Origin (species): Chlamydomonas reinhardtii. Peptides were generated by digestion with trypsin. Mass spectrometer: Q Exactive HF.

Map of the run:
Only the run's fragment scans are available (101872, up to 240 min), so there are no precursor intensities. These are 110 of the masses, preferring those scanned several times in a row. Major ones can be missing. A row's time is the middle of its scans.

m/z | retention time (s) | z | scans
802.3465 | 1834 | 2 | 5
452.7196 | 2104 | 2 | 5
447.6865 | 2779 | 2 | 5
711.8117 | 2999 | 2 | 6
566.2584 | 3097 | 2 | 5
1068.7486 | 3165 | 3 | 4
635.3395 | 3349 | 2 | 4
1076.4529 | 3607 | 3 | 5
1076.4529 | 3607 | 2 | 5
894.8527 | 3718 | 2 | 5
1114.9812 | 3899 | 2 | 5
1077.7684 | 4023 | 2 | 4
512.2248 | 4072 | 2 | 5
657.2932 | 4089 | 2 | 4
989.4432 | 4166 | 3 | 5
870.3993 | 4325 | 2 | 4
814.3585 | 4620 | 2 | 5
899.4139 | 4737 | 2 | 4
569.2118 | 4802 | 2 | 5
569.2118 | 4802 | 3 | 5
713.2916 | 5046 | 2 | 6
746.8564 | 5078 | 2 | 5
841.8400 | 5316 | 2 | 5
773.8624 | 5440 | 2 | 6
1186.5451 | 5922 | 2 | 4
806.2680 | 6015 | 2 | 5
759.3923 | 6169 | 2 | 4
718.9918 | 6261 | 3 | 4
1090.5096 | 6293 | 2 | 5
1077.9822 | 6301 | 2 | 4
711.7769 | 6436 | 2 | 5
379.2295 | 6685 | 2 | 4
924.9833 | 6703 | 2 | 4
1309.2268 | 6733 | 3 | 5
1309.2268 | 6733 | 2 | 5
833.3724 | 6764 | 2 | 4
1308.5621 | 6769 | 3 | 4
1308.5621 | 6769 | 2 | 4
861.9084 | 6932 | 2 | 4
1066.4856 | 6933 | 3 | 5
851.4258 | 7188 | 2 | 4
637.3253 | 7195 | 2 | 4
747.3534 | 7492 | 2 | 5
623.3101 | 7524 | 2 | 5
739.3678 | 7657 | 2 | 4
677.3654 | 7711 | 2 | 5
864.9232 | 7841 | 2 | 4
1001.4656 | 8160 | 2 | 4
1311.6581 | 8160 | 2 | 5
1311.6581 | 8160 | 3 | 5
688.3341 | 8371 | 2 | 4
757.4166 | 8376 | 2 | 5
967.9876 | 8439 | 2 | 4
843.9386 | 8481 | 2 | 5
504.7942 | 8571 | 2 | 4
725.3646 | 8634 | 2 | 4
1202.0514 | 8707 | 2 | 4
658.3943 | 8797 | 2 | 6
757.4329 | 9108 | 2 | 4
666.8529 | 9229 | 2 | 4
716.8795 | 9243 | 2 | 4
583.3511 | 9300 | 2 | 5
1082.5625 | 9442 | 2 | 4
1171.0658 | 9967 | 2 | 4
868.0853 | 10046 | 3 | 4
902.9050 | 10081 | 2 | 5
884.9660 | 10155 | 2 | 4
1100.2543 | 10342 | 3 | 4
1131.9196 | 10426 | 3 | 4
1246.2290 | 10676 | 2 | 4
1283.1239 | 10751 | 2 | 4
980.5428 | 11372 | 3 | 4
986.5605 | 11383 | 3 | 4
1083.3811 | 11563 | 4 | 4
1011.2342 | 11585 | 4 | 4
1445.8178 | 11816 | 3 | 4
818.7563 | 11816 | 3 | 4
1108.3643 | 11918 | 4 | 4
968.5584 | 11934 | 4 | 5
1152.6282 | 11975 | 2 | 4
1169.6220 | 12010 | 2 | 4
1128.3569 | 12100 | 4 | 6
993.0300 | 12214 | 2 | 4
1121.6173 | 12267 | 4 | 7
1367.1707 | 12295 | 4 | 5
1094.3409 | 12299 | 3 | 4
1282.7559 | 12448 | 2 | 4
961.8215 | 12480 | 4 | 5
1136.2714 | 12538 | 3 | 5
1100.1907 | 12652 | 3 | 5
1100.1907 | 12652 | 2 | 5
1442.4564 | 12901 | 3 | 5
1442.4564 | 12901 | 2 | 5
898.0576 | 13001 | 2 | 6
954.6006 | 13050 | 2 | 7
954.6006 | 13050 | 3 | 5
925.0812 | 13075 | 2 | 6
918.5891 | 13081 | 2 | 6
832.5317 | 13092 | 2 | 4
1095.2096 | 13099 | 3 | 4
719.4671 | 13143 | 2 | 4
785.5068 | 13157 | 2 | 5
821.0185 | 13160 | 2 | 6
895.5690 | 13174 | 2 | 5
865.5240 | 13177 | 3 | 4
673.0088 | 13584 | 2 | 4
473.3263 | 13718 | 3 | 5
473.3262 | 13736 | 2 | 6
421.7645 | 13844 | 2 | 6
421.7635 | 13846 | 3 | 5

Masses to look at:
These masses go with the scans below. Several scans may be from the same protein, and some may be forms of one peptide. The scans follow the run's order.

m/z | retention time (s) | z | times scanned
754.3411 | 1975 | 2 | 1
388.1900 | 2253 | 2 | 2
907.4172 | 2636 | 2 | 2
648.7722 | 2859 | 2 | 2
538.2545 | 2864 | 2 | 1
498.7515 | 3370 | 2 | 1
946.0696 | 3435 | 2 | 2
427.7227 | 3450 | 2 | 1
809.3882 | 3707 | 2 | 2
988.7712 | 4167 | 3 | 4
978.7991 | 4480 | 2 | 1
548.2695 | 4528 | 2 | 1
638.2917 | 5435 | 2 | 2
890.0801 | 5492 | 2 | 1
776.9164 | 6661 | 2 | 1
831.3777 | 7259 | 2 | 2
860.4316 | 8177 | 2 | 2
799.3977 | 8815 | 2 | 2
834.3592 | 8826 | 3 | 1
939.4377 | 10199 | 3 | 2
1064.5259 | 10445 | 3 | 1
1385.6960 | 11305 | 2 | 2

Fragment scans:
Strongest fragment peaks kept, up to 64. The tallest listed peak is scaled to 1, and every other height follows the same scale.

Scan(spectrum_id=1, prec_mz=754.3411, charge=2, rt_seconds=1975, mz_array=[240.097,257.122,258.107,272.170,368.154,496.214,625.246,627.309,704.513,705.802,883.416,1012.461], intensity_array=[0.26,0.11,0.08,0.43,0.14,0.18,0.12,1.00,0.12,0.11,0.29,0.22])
Fragment matches: [(240.097, "b2"), (257.122, "internal-QQ"), (258.107, "internal-QE"), (272.170, "y2"), (368.154, "b3"), (496.214, "b4"), (625.246, "b5"), (627.309, "y5"), (883.416, "y7"), (1012.461, "y8")]
Peptide call: [-17.0265]-QQQQEQQPEEPR (prob. 0.99)
From: Vacuolar protein sorting-associated protein 54 (CHLRE_02g087551v5, A0A2K3E109)

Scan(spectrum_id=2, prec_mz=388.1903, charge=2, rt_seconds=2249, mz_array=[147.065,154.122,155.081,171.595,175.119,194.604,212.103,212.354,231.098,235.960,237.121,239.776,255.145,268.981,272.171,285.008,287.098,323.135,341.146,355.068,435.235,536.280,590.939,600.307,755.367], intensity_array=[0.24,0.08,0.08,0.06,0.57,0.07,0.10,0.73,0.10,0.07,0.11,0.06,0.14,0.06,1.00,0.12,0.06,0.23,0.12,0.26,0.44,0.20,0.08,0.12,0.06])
Fragment matches: [(175.119, "y1"), (212.103, "a3"), (255.145, "y2-NH3"), (272.171, "y2"), (323.135, "b4-H2O"), (341.146, "b4"), (435.235, "y3"), (536.280, "y4")]
Peptide call: [-17.0265]-QGATYPR (prob. 0.80)
From: Uncharacterized protein (CHLRE_06g278194v5, A8J907), if the peptide is right

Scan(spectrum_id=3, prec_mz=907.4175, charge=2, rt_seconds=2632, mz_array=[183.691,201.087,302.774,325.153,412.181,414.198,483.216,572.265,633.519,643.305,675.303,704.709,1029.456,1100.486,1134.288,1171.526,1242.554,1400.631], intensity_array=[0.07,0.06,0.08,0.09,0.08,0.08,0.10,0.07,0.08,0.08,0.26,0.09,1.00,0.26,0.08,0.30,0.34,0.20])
Fragment matches: [(201.087, "b2"), (325.153, "b4-H2O"), (412.181, "internal-PAADG"), (414.198, "b5"), (483.216, "b6-H2O"), (572.265, "b7"), (643.305, "b8"), (675.303, "y6"), (1029.456, "y10"), (1100.486, "y11"), (1171.526, "y12"), (1242.554, "y13"), (1400.631, "y15")]
Peptide call: EAAAASAAAAPAADGEEQGR (prob. 0.90)
From: GRIP domain-containing protein (CHLRE_09g398808v5, A0A2K3DEU8)

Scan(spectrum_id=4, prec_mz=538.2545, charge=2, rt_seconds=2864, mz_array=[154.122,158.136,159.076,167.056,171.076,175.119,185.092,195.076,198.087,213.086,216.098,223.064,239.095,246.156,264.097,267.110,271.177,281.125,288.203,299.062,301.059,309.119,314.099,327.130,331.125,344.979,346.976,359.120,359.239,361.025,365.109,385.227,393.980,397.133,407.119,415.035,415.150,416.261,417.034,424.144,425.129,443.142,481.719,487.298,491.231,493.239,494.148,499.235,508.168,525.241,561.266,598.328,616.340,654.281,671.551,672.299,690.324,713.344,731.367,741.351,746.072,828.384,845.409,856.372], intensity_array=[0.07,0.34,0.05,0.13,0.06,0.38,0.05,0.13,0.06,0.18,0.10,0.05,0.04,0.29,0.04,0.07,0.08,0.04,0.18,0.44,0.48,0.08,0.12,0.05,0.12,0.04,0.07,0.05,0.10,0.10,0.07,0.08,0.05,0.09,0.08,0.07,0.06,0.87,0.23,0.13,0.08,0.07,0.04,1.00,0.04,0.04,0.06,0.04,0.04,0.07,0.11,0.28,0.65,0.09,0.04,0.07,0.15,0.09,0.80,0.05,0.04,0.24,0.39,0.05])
Fragment matches: [(175.119, "y1"), (198.087, "internal-TN-H2O"), (213.086, "b2-H2O"), (216.098, "internal-TN"), (271.177, "y2-NH3"), (288.203, "y2"), (327.130, "b3-H2O"), (331.125, "internal-TND"), (359.120, "internal-NDE"), (359.239, "y3"), (416.261, "y4"), (443.142, "b4-NH3"), (487.298, "y5"), (598.328, "y6-H2O"), (616.340, "y6"), (731.367, "y7"), (828.384, "y8-NH3"), (845.409, "y8")]
Peptide call: [+42.0106]-STNDEAGALR (prob. 0.99)
From: Truncated hemoglobin 3 (THB3, R9S068)

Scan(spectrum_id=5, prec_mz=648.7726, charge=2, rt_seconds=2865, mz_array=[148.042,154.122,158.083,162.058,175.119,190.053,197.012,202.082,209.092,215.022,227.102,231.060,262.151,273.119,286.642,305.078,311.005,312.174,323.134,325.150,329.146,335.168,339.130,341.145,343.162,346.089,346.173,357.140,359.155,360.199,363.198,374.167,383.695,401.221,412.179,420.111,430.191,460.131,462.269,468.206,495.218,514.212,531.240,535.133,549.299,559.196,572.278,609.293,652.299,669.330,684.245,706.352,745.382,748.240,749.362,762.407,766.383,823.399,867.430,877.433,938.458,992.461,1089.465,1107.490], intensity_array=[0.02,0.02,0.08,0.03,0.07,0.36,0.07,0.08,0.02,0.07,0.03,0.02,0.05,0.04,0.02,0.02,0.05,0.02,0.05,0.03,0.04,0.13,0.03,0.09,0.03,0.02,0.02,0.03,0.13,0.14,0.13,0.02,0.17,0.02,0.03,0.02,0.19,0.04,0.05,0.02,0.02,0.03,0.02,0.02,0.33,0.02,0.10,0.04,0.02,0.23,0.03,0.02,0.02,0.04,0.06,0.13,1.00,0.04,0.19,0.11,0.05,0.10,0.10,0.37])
Fragment matches: [(162.058, "a1"), (175.119, "y1"), (190.053, "b1"), (262.151, "y2"), (305.078, "b2"), (329.146, "internal-DNV"), (346.089, "internal-DDD"), (346.173, "y3-NH3"), (363.198, "y3"), (420.111, "b3"), (460.131, "internal-DDDN"), (462.269, "y4"), (535.133, "b4"), (549.299, "y5"), (684.245, "b6-CH4SO"), (745.382, "y7-NH3"), (748.240, "b6"), (762.407, "y7"), (877.433, "y8"), (992.461, "y9"), (1107.490, "y10")]
Peptide call: [+42.0106]-M[+15.9949]DDDNVSVTSR (prob. 0.99)
From: GRIP domain-containing protein (CHLRE_09g398808v5, A0A2K3DEU8)

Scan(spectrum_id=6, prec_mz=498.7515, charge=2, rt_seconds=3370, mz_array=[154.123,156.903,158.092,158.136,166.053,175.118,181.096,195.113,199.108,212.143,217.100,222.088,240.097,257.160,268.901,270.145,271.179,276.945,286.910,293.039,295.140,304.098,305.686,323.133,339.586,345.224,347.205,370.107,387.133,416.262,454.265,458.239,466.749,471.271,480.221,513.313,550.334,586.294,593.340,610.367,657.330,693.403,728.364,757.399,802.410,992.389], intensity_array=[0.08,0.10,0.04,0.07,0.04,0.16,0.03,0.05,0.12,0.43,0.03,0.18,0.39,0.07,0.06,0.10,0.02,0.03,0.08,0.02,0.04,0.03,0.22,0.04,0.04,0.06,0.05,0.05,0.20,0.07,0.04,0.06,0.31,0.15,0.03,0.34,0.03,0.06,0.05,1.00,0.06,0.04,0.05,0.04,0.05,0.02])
Fragment matches: [(158.092, "y1-NH3"), (175.118, "y1"), (195.113, "internal-PP"), (222.088, "b2-H2O"), (240.097, "b2"), (257.160, "y5(2+)"), (271.179, "y2-NH3"), (305.686, "y6(2+)"), (323.133, "b3-CH4SO"), (345.224, "y3"), (370.107, "b3-NH3"), (387.133, "b3"), (416.262, "y4"), (466.749, "p-CH4SO(2+)"), (513.313, "y5"), (593.340, "y6-NH3"), (610.367, "y6"), (693.403, "y7-CH4SO"), (757.399, "y7")]
Peptide call: [-17.0265]-QQM[+15.9949]PPAGLR (prob. 0.99)
From: Uncharacterized protein (CHLRE_14g615200v5, A8JAR1)

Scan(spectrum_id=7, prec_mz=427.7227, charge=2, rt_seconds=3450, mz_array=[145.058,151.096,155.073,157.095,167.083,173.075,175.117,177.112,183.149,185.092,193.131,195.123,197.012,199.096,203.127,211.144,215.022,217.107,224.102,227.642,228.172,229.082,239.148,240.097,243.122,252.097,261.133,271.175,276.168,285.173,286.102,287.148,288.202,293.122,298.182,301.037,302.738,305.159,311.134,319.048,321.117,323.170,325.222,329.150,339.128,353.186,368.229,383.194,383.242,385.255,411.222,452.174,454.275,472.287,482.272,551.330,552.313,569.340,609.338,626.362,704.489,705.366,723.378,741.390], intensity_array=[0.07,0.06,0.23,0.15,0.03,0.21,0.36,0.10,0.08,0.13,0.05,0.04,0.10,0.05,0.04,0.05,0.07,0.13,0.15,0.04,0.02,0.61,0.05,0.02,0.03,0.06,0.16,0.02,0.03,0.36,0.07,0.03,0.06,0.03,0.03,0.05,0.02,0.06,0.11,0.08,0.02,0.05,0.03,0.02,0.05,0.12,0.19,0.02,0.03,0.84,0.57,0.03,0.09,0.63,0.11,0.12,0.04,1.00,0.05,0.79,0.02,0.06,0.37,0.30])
Fragment matches: [(157.095, "internal-PS-CO"), (167.083, "internal-PS-H2O"), (175.117, "y1"), (183.149, "internal-PI-CO"), (185.092, "internal-PS"), (211.144, "internal-PI"), (227.642, "y4-H2O(2+)"), (229.082, "b2"), (271.175, "y2-NH3"), (276.168, "y5-H2O(2+)"), (285.173, "y5(2+)"), (286.102, "b3"), (288.202, "y2"), (368.229, "y3-NH3"), (385.255, "y3"), (452.174, "b5-H2O"), (454.275, "y4-H2O"), (472.287, "y4"), (551.330, "y5-H2O"), (552.313, "y5-NH3"), (569.340, "y5"), (609.338, "y6-NH3"), (626.362, "y6"), (723.378, "y7-H2O"), (741.390, "y7")]
Peptide call: [+42.0106]-ADGPSPIR (prob. 0.99)
From: Uncharacterized protein (CHLRE_12g532100v5, A0A2K3D4W3)

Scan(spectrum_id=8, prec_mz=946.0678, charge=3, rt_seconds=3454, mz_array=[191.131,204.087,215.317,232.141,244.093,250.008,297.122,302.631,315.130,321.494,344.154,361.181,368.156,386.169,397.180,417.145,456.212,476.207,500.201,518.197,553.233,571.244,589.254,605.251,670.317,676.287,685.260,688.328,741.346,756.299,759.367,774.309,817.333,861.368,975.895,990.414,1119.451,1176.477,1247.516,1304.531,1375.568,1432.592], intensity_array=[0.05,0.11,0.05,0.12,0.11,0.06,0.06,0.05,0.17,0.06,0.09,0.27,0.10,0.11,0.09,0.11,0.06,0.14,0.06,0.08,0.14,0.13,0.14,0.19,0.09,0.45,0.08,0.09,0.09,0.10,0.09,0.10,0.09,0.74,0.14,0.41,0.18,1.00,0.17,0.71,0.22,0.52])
Fragment matches: [(232.141, "y2"), (244.093, "b3-H2O"), (315.130, "b4-H2O"), (344.154, "y3-NH3"), (361.181, "y3"), (386.169, "b5-H2O"), (417.145, "internal-GPM[+15.9949]D"), (476.207, "y4"), (500.201, "b7-H2O"), (571.244, "b8-H2O"), (589.254, "b8"), (605.251, "y5"), (670.317, "b9-H2O"), (676.287, "y6"), (688.328, "b9"), (741.346, "b10-H2O"), (759.367, "b10"), (861.368, "y8"), (990.414, "y9"), (1119.451, "y10"), (1176.477, "y11"), (1247.516, "y12"), (1304.531, "y13"), (1375.568, "y14"), (1432.592, "y15")]
Peptide call: SSSAAGGAVAGAGPM[+15.9949]DTGAGAGEEGQAEDEGR (prob. 0.99)
From: CBS domain-containing protein (CHLRE_02g112600v5, A0A2K3E328)

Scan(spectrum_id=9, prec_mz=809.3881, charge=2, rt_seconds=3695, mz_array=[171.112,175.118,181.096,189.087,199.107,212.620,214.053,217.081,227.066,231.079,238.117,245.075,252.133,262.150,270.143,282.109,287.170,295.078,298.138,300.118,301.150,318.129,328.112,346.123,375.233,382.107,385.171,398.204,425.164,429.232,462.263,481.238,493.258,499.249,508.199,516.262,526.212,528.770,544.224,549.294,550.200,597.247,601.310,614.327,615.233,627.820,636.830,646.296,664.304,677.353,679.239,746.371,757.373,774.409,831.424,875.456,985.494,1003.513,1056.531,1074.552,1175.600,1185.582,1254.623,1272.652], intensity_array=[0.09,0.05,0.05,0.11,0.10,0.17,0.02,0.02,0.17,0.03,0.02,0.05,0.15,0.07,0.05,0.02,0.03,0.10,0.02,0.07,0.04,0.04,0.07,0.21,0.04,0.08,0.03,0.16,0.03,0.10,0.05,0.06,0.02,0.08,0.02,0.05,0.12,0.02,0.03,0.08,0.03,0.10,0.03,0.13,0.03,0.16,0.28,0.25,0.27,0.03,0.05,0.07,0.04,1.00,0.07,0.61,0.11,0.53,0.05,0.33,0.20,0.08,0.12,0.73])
Fragment matches: [(171.112, "internal-TP-CO"), (175.118, "y1"), (181.096, "internal-TP-H2O"), (199.107, "internal-TP"), (217.081, "a2"), (227.066, "b2-H2O"), (245.075, "b2"), (252.133, "internal-PTA-H2O"), (262.150, "y2"), (270.143, "internal-PTA"), (301.150, "internal-TAQ"), (318.129, "a3"), (328.112, "b3-H2O"), (346.123, "b3"), (375.233, "y3"), (398.204, "internal-PTAQ"), (425.164, "b4-H2O"), (429.232, "y8-H2O(2+)"), (462.263, "y4"), (493.258, "y9-H2O(2+)"), (499.249, "internal-PTAQT"), (526.212, "b5-H2O"), (528.770, "y10-H2O(2+)"), (544.224, "b5"), (549.294, "y5"), (597.247, "b6-H2O"), (627.820, "y12-H2O(2+)"), (636.830, "y12(2+)"), (677.353, "y6"), (757.373, "y7-NH3"), (774.409, "y7"), (875.456, "y8"), (985.494, "y9-H2O"), (1003.513, "y9"), (1056.531, "y10-H2O"), (1074.552, "y10"), (1175.600, "y11"), (1254.623, "y12-H2O"), (1272.652, "y12")]
Peptide call: [+42.0106]-SDTPTAQTPQSSISR (prob. 0.99)
From: Ubiquitin-like modifier-activating enzyme 5 (CHLRE_13g582350v5, A0A2K3D0H6)

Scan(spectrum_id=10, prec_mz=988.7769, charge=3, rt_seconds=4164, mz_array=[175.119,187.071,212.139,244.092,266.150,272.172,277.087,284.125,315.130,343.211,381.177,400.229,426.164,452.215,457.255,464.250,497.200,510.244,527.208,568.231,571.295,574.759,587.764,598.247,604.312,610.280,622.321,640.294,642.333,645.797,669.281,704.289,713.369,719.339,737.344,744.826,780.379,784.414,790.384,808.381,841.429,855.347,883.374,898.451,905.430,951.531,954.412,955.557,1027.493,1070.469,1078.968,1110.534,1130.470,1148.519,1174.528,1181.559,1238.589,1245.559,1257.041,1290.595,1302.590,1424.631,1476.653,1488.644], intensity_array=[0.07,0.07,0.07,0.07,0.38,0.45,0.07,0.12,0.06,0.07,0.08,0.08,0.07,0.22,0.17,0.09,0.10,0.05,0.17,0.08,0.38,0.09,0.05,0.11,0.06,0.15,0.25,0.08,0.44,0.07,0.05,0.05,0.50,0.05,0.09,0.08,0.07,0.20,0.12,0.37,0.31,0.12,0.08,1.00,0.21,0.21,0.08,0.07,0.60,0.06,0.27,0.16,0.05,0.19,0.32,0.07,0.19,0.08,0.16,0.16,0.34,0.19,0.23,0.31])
Fragment matches: [(175.119, "y1"), (187.071, "b2"), (244.092, "internal-ADG"), (266.150, "internal-APP"), (272.172, "y2"), (277.087, "internal-M[+15.9949]E"), (284.125, "b3"), (315.130, "internal-GGEA"), (343.211, "y3"), (381.177, "b4"), (400.229, "y4"), (452.215, "b5"), (457.255, "y5"), (464.250, "internal-PPAPT"), (527.208, "internal-PADGGE"), (571.295, "y6"), (587.764, "y13(2+)"), (642.333, "y7"), (713.369, "y8"), (719.339, "b8-H2O"), (737.344, "b8"), (744.826, "y17(2+)"), (784.414, "y9"), (790.384, "b9-H2O"), (808.381, "b9"), (841.429, "y10"), (898.451, "y11"), (905.430, "b10"), (1027.493, "y12"), (1070.469, "y25-NH3(2+)"), (1078.968, "y25(2+)"), (1110.534, "y13-CH4SO"), (1148.519, "b13"), (1174.528, "y13"), (1181.559, "y14-CH4SO"), (1238.589, "y15-CH4SO"), (1245.559, "y14"), (1257.041, "y29(2+)"), (1302.590, "y15"), (1476.653, "b17"), (1488.644, "y17")]
Peptide call: DAPPAPTSAPADGGEAAGEGAM[+15.9949]EGGAAANGGAPR (prob. 0.99)
From: PPM-type phosphatase domain-containing protein (CHLRE_03g201400v5, A0A2K3DZC7)

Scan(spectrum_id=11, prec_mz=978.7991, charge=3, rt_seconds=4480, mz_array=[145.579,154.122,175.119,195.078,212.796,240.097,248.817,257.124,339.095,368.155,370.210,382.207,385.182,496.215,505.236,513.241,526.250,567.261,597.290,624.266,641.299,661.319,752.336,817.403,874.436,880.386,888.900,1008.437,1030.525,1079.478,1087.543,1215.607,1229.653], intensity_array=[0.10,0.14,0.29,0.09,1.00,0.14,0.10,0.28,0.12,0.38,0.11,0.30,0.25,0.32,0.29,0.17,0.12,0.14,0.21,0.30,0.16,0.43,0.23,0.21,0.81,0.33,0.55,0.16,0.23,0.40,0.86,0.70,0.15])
Fragment matches: [(145.579, "y2(2+)"), (175.119, "y1"), (240.097, "b2"), (257.124, "internal-QQ"), (368.155, "b3"), (385.182, "internal-QQQ"), (496.215, "b4"), (505.236, "y5"), (513.241, "internal-QQQQ"), (624.266, "b5"), (661.319, "y7"), (752.336, "b6"), (817.403, "y9"), (874.436, "y10"), (880.386, "b7"), (1008.437, "b8"), (1030.525, "y12"), (1079.478, "b9"), (1087.543, "y13"), (1215.607, "y15")]
Peptide call: [-17.0265]-QQQQQQQQAGAAGAGANAGAGGVGGVGVSAGDR (prob. 0.99)
From: Tbc2 translation factor, chloroplastic (TBC2, Q8VXP3)

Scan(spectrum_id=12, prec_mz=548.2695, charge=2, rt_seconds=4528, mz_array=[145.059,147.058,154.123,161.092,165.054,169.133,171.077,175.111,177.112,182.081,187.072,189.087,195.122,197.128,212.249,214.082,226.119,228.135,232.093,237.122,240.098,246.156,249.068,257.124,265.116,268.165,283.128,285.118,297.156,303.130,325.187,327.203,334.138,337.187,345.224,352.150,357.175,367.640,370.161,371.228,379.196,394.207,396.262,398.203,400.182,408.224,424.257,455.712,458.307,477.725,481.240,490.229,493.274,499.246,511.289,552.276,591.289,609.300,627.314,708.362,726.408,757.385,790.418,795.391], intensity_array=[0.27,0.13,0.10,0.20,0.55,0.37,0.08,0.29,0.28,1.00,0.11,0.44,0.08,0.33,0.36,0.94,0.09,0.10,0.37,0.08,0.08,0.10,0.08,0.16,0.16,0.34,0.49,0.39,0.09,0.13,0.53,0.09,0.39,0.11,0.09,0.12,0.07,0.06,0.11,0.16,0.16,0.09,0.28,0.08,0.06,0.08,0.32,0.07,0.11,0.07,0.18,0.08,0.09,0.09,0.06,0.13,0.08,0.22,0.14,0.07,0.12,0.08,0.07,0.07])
Fragment matches: [(145.059, "b2"), (182.081, "y1"), (214.082, "b3-H2O"), (228.135, "internal-VAG"), (232.093, "b3"), (265.116, "y2-H2O"), (268.165, "internal-APV"), (283.128, "y2"), (285.118, "b4-H2O"), (303.130, "b4"), (325.187, "internal-PVAG"), (327.203, "internal-VAGV"), (352.150, "y3-H2O"), (370.161, "y3"), (400.182, "b5"), (424.257, "internal-PVAGV"), (481.240, "b6-H2O"), (499.246, "b6"), (511.289, "internal-PVAGVS"), (552.276, "b7-H2O"), (609.300, "b8-H2O"), (627.314, "b8"), (708.362, "b9-H2O"), (795.391, "b10-H2O")]
Peptide call: SGSAPVAGVSTY (prob. 0.99)
From: Uncharacterized protein (CHLRE_07g321400v5, A0A2K3DJ22)

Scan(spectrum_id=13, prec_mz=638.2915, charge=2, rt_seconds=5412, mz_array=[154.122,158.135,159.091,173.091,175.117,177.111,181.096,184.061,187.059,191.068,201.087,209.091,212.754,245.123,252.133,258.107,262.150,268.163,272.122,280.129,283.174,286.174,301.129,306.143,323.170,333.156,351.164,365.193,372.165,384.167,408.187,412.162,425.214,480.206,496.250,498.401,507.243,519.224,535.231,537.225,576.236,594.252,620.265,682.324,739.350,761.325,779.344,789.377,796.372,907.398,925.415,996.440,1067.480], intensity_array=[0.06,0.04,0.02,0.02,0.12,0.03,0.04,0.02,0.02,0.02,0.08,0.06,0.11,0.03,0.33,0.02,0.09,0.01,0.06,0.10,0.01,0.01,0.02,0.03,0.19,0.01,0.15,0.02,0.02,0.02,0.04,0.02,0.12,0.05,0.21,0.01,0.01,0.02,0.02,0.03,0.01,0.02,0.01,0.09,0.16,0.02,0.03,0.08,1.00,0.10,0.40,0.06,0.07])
Fragment matches: [(159.091, "imm W"), (173.091, "internal-AE-CO"), (175.117, "y1"), (181.096, "a2"), (201.087, "internal-AE"), (209.091, "b2"), (245.123, "y2-NH3"), (252.133, "a3"), (258.107, "internal-AEG"), (262.150, "y2"), (272.122, "internal-AAE"), (280.129, "b3"), (301.129, "internal-GGW"), (323.170, "a4"), (333.156, "b4-H2O"), (351.164, "b4"), (372.165, "internal-GGWA"), (408.187, "y3-NH3"), (425.214, "y3"), (480.206, "b5"), (496.250, "y4"), (519.224, "b6-H2O"), (537.225, "b6"), (576.236, "b7-H2O"), (594.252, "b7"), (682.324, "y5"), (739.350, "y6"), (779.344, "y7-NH3"), (796.372, "y7"), (907.398, "y8-H2O"), (925.415, "y8"), (996.440, "y9"), (1067.480, "y10")]
Peptide call: [-17.0265]-QPAAEGGWAYSR (prob. 0.99)
From: Uncharacterized protein (CHLRE_16g649350v5, A0A2K3CST8)

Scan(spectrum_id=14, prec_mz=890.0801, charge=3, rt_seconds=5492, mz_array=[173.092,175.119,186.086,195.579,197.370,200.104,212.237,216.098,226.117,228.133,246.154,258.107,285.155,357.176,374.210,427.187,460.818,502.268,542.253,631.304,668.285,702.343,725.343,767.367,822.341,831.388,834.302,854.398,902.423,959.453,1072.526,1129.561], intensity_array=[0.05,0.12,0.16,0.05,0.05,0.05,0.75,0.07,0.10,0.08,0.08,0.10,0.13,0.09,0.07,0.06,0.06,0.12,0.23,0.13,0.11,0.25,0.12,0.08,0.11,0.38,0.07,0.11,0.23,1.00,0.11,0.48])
Fragment matches: [(173.092, "internal-AT"), (175.119, "y1"), (186.086, "b2"), (216.098, "internal-QS"), (226.117, "internal-PQ"), (228.133, "internal-QV"), (246.154, "y2"), (258.107, "internal-QE"), (285.155, "b3"), (357.176, "internal-VQE"), (374.210, "y4"), (502.268, "y5"), (542.253, "b5"), (631.304, "y6"), (668.285, "internal-PQSPEE"), (702.343, "y7"), (767.367, "b7"), (831.388, "y8"), (854.398, "b8"), (902.423, "y9"), (959.453, "y10"), (1072.526, "y11"), (1129.561, "y12")]
Peptide call: GQVQEPQSPEEATSAGLGAEAEQAGAR (prob. 0.90)
From: Vacuolar protein sorting-associated protein 54 (CHLRE_02g087551v5, A0A2K3E109)

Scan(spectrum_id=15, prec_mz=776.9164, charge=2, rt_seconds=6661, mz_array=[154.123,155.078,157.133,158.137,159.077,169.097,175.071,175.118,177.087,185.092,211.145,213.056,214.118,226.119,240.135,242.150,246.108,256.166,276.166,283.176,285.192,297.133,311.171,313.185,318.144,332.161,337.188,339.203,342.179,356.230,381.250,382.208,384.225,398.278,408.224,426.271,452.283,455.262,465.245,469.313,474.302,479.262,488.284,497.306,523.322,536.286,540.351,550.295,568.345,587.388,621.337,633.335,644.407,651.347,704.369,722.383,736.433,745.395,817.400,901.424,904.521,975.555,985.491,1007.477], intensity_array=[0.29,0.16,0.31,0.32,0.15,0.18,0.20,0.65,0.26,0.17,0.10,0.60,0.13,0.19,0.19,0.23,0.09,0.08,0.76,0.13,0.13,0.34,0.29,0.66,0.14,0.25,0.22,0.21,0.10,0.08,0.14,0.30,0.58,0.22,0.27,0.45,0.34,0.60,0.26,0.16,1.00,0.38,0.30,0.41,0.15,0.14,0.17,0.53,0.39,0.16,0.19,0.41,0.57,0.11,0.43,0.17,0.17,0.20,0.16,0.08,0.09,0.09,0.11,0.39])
Fragment matches: [(159.077, "y2-H2O"), (177.087, "y2"), (246.108, "y3-H2O"), (256.166, "b3"), (285.192, "a4"), (313.185, "b4"), (398.278, "a5"), (426.271, "b5"), (469.313, "a6"), (497.306, "b6"), (540.351, "a7"), (568.345, "b7"), (736.433, "b9"), (817.400, "y10"), (904.521, "b11"), (975.555, "b12"), (985.491, "y12")]
Peptide call: AAIGLAAPAPAAAATASSA (prob. 0.99)
From: Eukaryotic translation initiation factor 3 subunit A (CHLRE_13g564250v5, A0A2K3CZ51)

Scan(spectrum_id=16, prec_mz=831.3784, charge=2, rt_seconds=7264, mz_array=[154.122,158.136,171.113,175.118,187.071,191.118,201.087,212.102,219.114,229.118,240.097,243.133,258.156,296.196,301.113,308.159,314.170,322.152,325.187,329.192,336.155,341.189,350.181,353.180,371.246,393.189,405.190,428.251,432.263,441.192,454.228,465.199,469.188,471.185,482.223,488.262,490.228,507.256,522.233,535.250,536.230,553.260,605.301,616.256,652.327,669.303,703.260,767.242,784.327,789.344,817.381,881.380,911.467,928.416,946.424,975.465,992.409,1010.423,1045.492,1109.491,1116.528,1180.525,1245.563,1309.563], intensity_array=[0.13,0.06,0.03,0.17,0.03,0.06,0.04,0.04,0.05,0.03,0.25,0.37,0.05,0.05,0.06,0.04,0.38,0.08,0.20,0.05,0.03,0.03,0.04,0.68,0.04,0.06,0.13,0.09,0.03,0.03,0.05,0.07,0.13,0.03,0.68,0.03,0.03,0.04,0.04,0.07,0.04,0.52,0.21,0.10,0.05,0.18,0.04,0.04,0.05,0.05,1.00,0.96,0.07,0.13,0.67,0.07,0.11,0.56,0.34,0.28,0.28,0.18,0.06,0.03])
Fragment matches: [(171.113, "internal-AV"), (175.118, "y1"), (201.087, "internal-EA"), (212.102, "a2"), (229.118, "internal-VE"), (240.097, "b2"), (243.133, "internal-LE"), (258.156, "y2-CH4SO"), (314.170, "internal-LEA"), (322.152, "y2"), (325.187, "a3"), (329.192, "y3-CH4SO"), (336.155, "b3-NH3"), (353.180, "b3"), (393.189, "y3"), (441.192, "y7(2+)"), (454.228, "a4"), (465.199, "b4-NH3"), (482.223, "b4"), (522.233, "y4"), (535.250, "b5-H2O"), (536.230, "b5-NH3"), (553.260, "b5"), (605.301, "y5-CH4SO"), (652.327, "b6"), (669.303, "y5"), (784.327, "y6"), (817.381, "y7-CH4SO"), (881.380, "y7"), (946.424, "y8-CH4SO"), (992.409, "y8-H2O"), (1010.423, "y8"), (1045.492, "y9-CH4SO"), (1109.491, "y9"), (1116.528, "y10-CH4SO"), (1180.525, "y10"), (1245.563, "y11-CH4SO"), (1309.563, "y11")]
Peptide call: [-17.0265]-QQLEAVEPDFEAM[+15.9949]R (prob. 0.99)
From: Uncharacterized protein (CHLRE_06g278261v5, A8J8V1)

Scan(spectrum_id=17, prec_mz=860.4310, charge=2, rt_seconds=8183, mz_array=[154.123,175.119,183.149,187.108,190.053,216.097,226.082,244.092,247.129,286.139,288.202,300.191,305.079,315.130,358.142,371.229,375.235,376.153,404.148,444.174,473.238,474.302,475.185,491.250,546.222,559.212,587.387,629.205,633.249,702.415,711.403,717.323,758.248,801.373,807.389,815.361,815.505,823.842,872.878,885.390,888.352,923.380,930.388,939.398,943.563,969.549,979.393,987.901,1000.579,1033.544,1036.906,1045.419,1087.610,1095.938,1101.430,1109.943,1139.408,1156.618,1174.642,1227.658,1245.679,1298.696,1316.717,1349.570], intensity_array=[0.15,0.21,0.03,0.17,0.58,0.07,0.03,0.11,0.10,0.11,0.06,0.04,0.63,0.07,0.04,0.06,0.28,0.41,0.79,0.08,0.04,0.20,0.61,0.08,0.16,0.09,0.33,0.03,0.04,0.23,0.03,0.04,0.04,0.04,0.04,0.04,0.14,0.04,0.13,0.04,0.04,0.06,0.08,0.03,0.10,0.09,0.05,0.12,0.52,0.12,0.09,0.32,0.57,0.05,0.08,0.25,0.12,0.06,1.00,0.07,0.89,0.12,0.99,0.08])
Fragment matches: [(175.119, "y1"), (187.108, "internal-VS"), (190.053, "b1"), (286.139, "internal-DVA"), (288.202, "y2"), (300.191, "internal-IVS"), (305.079, "b2"), (375.235, "y3"), (376.153, "a3"), (404.148, "b3"), (474.302, "y4"), (475.185, "b4"), (546.222, "b5"), (587.387, "y5"), (633.249, "b6"), (702.415, "y6"), (815.505, "y7"), (943.563, "y8"), (1000.579, "y9"), (1087.610, "y10"), (1174.642, "y11"), (1227.658, "y12-H2O"), (1245.679, "y12"), (1298.696, "y13-H2O"), (1316.717, "y13")]
Peptide call: [+42.0106]-M[+15.9949]DVAASSGQIDIVSLR (prob. 0.99)
From: Uncharacterized protein (CHLRE_06g308100v5, A0A2K3DRF6)

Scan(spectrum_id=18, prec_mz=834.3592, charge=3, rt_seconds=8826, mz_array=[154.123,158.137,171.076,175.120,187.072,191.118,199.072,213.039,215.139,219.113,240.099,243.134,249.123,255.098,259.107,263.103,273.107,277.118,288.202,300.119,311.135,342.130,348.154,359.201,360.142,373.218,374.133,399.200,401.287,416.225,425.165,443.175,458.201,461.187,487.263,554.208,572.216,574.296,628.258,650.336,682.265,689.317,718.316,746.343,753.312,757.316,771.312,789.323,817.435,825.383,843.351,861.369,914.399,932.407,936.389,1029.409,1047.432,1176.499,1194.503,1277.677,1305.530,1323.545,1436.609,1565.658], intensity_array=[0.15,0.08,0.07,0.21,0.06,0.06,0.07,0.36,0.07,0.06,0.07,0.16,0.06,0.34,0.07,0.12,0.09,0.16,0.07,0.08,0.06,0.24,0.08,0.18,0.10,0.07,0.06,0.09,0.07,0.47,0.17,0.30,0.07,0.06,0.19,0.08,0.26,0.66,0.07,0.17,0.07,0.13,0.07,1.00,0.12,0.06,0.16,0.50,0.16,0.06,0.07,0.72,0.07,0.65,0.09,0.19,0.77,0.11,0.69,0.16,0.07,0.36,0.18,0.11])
Fragment matches: [(175.120, "y1"), (187.072, "internal-DA"), (191.118, "internal-AF-CO"), (215.139, "internal-EL-CO"), (219.113, "internal-AF"), (243.134, "internal-EL"), (249.123, "internal-FE-CO"), (255.098, "b2-H2O"), (259.107, "internal-FE-H2O"), (263.103, "internal-FD"), (273.107, "b2"), (277.118, "internal-FE"), (342.130, "b3-H2O"), (348.154, "internal-AFE"), (359.201, "y3"), (360.142, "b3"), (399.200, "y4-NH3"), (416.225, "y4"), (443.175, "b4-H2O"), (458.201, "y10-NH3(2+)"), (461.187, "b4"), (487.263, "y5"), (572.216, "b5-H2O"), (574.296, "y6"), (689.317, "y7"), (746.343, "y8"), (771.312, "b7-H2O"), (789.323, "b7"), (843.351, "y9-H2O"), (861.369, "y9"), (914.399, "y10-H2O"), (932.407, "y10"), (936.389, "b8"), (1029.409, "y11-H2O"), (1047.432, "y11"), (1176.499, "y12-H2O"), (1194.503, "y12"), (1305.530, "y13-H2O"), (1323.545, "y13"), (1436.609, "y14"), (1565.658, "y15")]
Peptide call: [+42.0106]-TESTEQAFELEFDADGDSAGPSR (prob. 0.99)
From: ELMO domain-containing protein (CHLRE_17g722100v5, A0A2K3CQD2)

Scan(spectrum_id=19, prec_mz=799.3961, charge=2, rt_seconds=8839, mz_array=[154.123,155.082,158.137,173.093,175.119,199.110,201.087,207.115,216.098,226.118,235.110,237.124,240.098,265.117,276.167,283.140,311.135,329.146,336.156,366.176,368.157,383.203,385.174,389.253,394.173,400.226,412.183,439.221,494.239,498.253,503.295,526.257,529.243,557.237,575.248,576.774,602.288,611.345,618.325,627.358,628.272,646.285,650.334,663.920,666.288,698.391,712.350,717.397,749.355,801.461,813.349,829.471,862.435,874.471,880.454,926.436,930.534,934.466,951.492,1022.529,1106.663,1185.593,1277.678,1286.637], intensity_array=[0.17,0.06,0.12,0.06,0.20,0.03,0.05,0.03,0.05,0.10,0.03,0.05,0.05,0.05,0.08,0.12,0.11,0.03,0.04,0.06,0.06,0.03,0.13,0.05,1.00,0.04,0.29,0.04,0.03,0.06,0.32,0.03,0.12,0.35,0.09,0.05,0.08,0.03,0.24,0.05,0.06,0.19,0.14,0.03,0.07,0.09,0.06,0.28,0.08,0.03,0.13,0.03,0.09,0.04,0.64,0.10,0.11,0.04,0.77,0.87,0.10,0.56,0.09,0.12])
Fragment matches: -
Peptide call: no peptide assigned

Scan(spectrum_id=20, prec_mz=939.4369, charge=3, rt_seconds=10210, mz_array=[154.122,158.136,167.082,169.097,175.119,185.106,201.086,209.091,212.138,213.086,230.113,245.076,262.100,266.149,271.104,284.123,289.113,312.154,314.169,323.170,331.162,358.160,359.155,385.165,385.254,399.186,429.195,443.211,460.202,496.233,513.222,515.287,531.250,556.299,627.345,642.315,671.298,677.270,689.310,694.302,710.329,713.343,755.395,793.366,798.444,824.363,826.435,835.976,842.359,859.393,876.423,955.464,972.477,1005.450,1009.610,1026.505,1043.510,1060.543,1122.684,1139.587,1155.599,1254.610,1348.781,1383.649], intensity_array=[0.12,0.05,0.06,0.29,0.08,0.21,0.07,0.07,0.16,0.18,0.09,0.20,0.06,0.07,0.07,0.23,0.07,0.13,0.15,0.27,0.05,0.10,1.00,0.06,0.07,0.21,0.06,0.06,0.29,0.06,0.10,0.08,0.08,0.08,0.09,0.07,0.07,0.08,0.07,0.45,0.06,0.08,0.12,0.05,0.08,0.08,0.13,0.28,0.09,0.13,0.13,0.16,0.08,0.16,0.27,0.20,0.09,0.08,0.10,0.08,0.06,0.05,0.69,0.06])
Fragment matches: [(284.123, "internal-APD"), (312.154, "internal-PDV"), (314.169, "b3"), (358.160, "internal-LDE"), (399.186, "internal-DVPS"), (429.195, "internal-EALD"), (443.211, "internal-AELE"), (556.299, "b5"), (627.345, "b6"), (677.270, "y6-NH3"), (694.302, "y6"), (755.395, "b7"), (793.366, "y7"), (826.435, "b8"), (955.464, "b9"), (1005.450, "y9"), (1026.505, "b10"), (1139.587, "b11"), (1254.610, "b12"), (1383.649, "b13")]
Peptide call: LAELEAQAEALDELDEAPDVPSVDNY (prob. 0.99)
From: Uncharacterized protein (CHLRE_16g649350v5, A0A2K3CST8)

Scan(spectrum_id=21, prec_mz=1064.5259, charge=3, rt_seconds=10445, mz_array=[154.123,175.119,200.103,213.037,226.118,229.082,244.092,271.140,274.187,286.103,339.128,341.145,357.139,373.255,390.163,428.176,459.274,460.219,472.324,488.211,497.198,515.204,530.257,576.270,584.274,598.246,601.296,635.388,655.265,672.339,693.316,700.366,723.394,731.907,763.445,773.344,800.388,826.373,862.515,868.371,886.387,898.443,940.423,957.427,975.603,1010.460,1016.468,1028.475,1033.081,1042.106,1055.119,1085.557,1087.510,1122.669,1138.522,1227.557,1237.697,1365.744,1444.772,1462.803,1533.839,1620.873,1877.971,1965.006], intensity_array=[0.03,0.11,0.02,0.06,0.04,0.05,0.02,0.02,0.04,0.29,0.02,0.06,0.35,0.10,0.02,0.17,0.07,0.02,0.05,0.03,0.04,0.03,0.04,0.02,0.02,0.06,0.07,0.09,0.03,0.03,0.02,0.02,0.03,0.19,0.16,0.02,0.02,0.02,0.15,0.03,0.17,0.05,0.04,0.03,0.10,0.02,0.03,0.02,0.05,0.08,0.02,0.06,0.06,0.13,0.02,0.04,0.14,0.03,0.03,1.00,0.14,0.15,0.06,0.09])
Fragment matches: [(175.119, "y1"), (200.103, "internal-AQ"), (226.118, "internal-PQ"), (229.082, "b2"), (244.092, "internal-QD"), (271.140, "internal-GNV"), (274.187, "y2"), (286.103, "b3"), (339.128, "b4-H2O"), (341.145, "internal-PQD"), (357.139, "b4"), (373.255, "y3"), (428.176, "b5"), (472.324, "y4"), (488.211, "internal-PQDF"), (497.198, "b6-H2O"), (515.204, "b6"), (598.246, "b7-H2O"), (601.296, "internal-PQDFL"), (635.388, "y5"), (655.265, "b8-H2O"), (700.366, "internal-PQDFLV"), (723.394, "y12-NH3(2+)"), (731.907, "y12(2+)"), (763.445, "y6"), (862.515, "y7"), (868.371, "b10-H2O"), (886.387, "b10"), (957.427, "b11"), (975.603, "y8"), (1010.460, "b12-H2O"), (1122.669, "y9"), (1138.522, "b13-H2O"), (1227.557, "b14"), (1237.697, "y10"), (1365.744, "y11"), (1462.803, "y12"), (1533.839, "y13"), (1620.873, "y14"), (1877.971, "y17"), (1965.006, "y18")]
Peptide call: [+42.0106]-ADGAASTGNVAAQASAGESAPQDFLVQYVVVR (prob. 0.99)
From: peptidyl-tRNA hydrolase (CHLRE_10g449350v5, A8HZP7)

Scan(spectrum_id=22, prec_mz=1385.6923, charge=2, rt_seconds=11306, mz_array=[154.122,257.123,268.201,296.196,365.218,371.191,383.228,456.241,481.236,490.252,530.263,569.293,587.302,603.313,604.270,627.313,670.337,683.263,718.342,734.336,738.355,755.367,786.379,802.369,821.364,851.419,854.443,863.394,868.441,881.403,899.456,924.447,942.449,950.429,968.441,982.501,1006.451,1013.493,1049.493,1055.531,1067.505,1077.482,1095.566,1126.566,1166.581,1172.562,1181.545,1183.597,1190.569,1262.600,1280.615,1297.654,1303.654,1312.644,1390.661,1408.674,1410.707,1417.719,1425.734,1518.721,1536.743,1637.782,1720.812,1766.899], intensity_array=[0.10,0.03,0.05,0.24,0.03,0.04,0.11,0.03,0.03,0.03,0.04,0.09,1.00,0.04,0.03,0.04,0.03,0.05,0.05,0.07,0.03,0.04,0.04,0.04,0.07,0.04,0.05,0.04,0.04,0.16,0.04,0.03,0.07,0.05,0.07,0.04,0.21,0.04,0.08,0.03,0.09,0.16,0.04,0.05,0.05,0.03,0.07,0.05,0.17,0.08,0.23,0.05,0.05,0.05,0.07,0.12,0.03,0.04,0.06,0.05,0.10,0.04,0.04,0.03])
Fragment matches: -
Peptide call: not identified

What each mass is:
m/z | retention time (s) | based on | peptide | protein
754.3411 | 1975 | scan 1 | [-17.0265]-QQQQEQQPEEPR | Vacuolar protein sorting-associated protein 54 (A0A2K3E109)
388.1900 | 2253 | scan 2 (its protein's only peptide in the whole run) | [-17.0265]-QGATYPR (uncertain) | Uncharacterized protein (A8J907), if the peptide is right (rests on one peptide)
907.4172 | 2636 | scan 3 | EAAAASAAAAPAADGEEQGR | GRIP domain-containing protein (A0A2K3DEU8)
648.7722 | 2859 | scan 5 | [+42.0106]-M[+15.9949]DDDNVSVTSR | GRIP domain-containing protein (A0A2K3DEU8)
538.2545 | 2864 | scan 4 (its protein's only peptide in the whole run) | [+42.0106]-STNDEAGALR | THB3 (rests on one peptide)
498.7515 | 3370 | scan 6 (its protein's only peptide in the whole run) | [-17.0265]-QQM[+15.9949]PPAGLR | Uncharacterized protein (A8JAR1) (rests on one peptide)
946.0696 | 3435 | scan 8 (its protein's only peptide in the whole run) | SSSAAGGAVAGAGPM[+15.9949]DTGAGAGEEGQAEDEGR | CBS domain-containing protein (A0A2K3E328) (rests on one peptide)
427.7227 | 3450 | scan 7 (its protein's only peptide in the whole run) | [+42.0106]-ADGPSPIR | Uncharacterized protein (A0A2K3D4W3) (rests on one peptide)
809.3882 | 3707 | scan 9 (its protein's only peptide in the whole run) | [+42.0106]-SDTPTAQTPQSSISR | Ubiquitin-like modifier-activating enzyme 5 (A0A2K3D0H6) (rests on one peptide)
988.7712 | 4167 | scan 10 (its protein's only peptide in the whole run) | DAPPAPTSAPADGGEAAGEGAM[+15.9949]EGGAAANGGAPR | PPM-type phosphatase domain-containing protein (A0A2K3DZC7) (rests on one peptide)
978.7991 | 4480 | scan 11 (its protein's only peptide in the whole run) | [-17.0265]-QQQQQQQQAGAAGAGANAGAGGVGGVGVSAGDR | TBC2 (rests on one peptide)
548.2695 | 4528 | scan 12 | SGSAPVAGVSTY | Uncharacterized protein (A0A2K3DJ22)
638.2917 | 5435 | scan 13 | [-17.0265]-QPAAEGGWAYSR | Uncharacterized protein (A0A2K3CST8)
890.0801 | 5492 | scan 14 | GQVQEPQSPEEATSAGLGAEAEQAGAR | Vacuolar protein sorting-associated protein 54 (A0A2K3E109)
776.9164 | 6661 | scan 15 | AAIGLAAPAPAAAATASSA | Eukaryotic translation initiation factor 3 subunit A (A0A2K3CZ51)
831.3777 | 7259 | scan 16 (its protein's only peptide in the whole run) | [-17.0265]-QQLEAVEPDFEAM[+15.9949]R | Uncharacterized protein (A8J8V1) (rests on one peptide)
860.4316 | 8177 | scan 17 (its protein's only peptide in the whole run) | [+42.0106]-M[+15.9949]DVAASSGQIDIVSLR | Uncharacterized protein (A0A2K3DRF6) (rests on one peptide)
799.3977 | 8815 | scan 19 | unassigned | -
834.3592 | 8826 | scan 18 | [+42.0106]-TESTEQAFELEFDADGDSAGPSR | ELMO domain-containing protein (A0A2K3CQD2)
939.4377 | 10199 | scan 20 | LAELEAQAEALDELDEAPDVPSVDNY | Uncharacterized protein (A0A2K3CST8)
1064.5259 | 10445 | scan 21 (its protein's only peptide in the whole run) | [+42.0106]-ADGAASTGNVAAQASAGESAPQDFLVQYVVVR | peptidyl-tRNA hydrolase (A8HZP7) (rests on one peptide)
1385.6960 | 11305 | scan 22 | unassigned | -

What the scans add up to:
- Scans 1 and 14: 2 peptides of Vacuolar protein sorting-associated protein 54 (CHLRE_02g087551v5, A0A2K3E109). These scans cover residues 1875-1901 and 1973-1984 of its 2212 residues.
- Scans 3 and 5: 2 peptides of GRIP domain-containing protein (CHLRE_09g398808v5, A0A2K3DEU8). These scans cover residues 1-11 and 884-903 of its 1872 residues.
- Scans 13 and 20: 2 peptides of Uncharacterized protein (CHLRE_16g649350v5, A0A2K3CST8). These scans cover residues 214-225 and 356-381 of its 381 residues.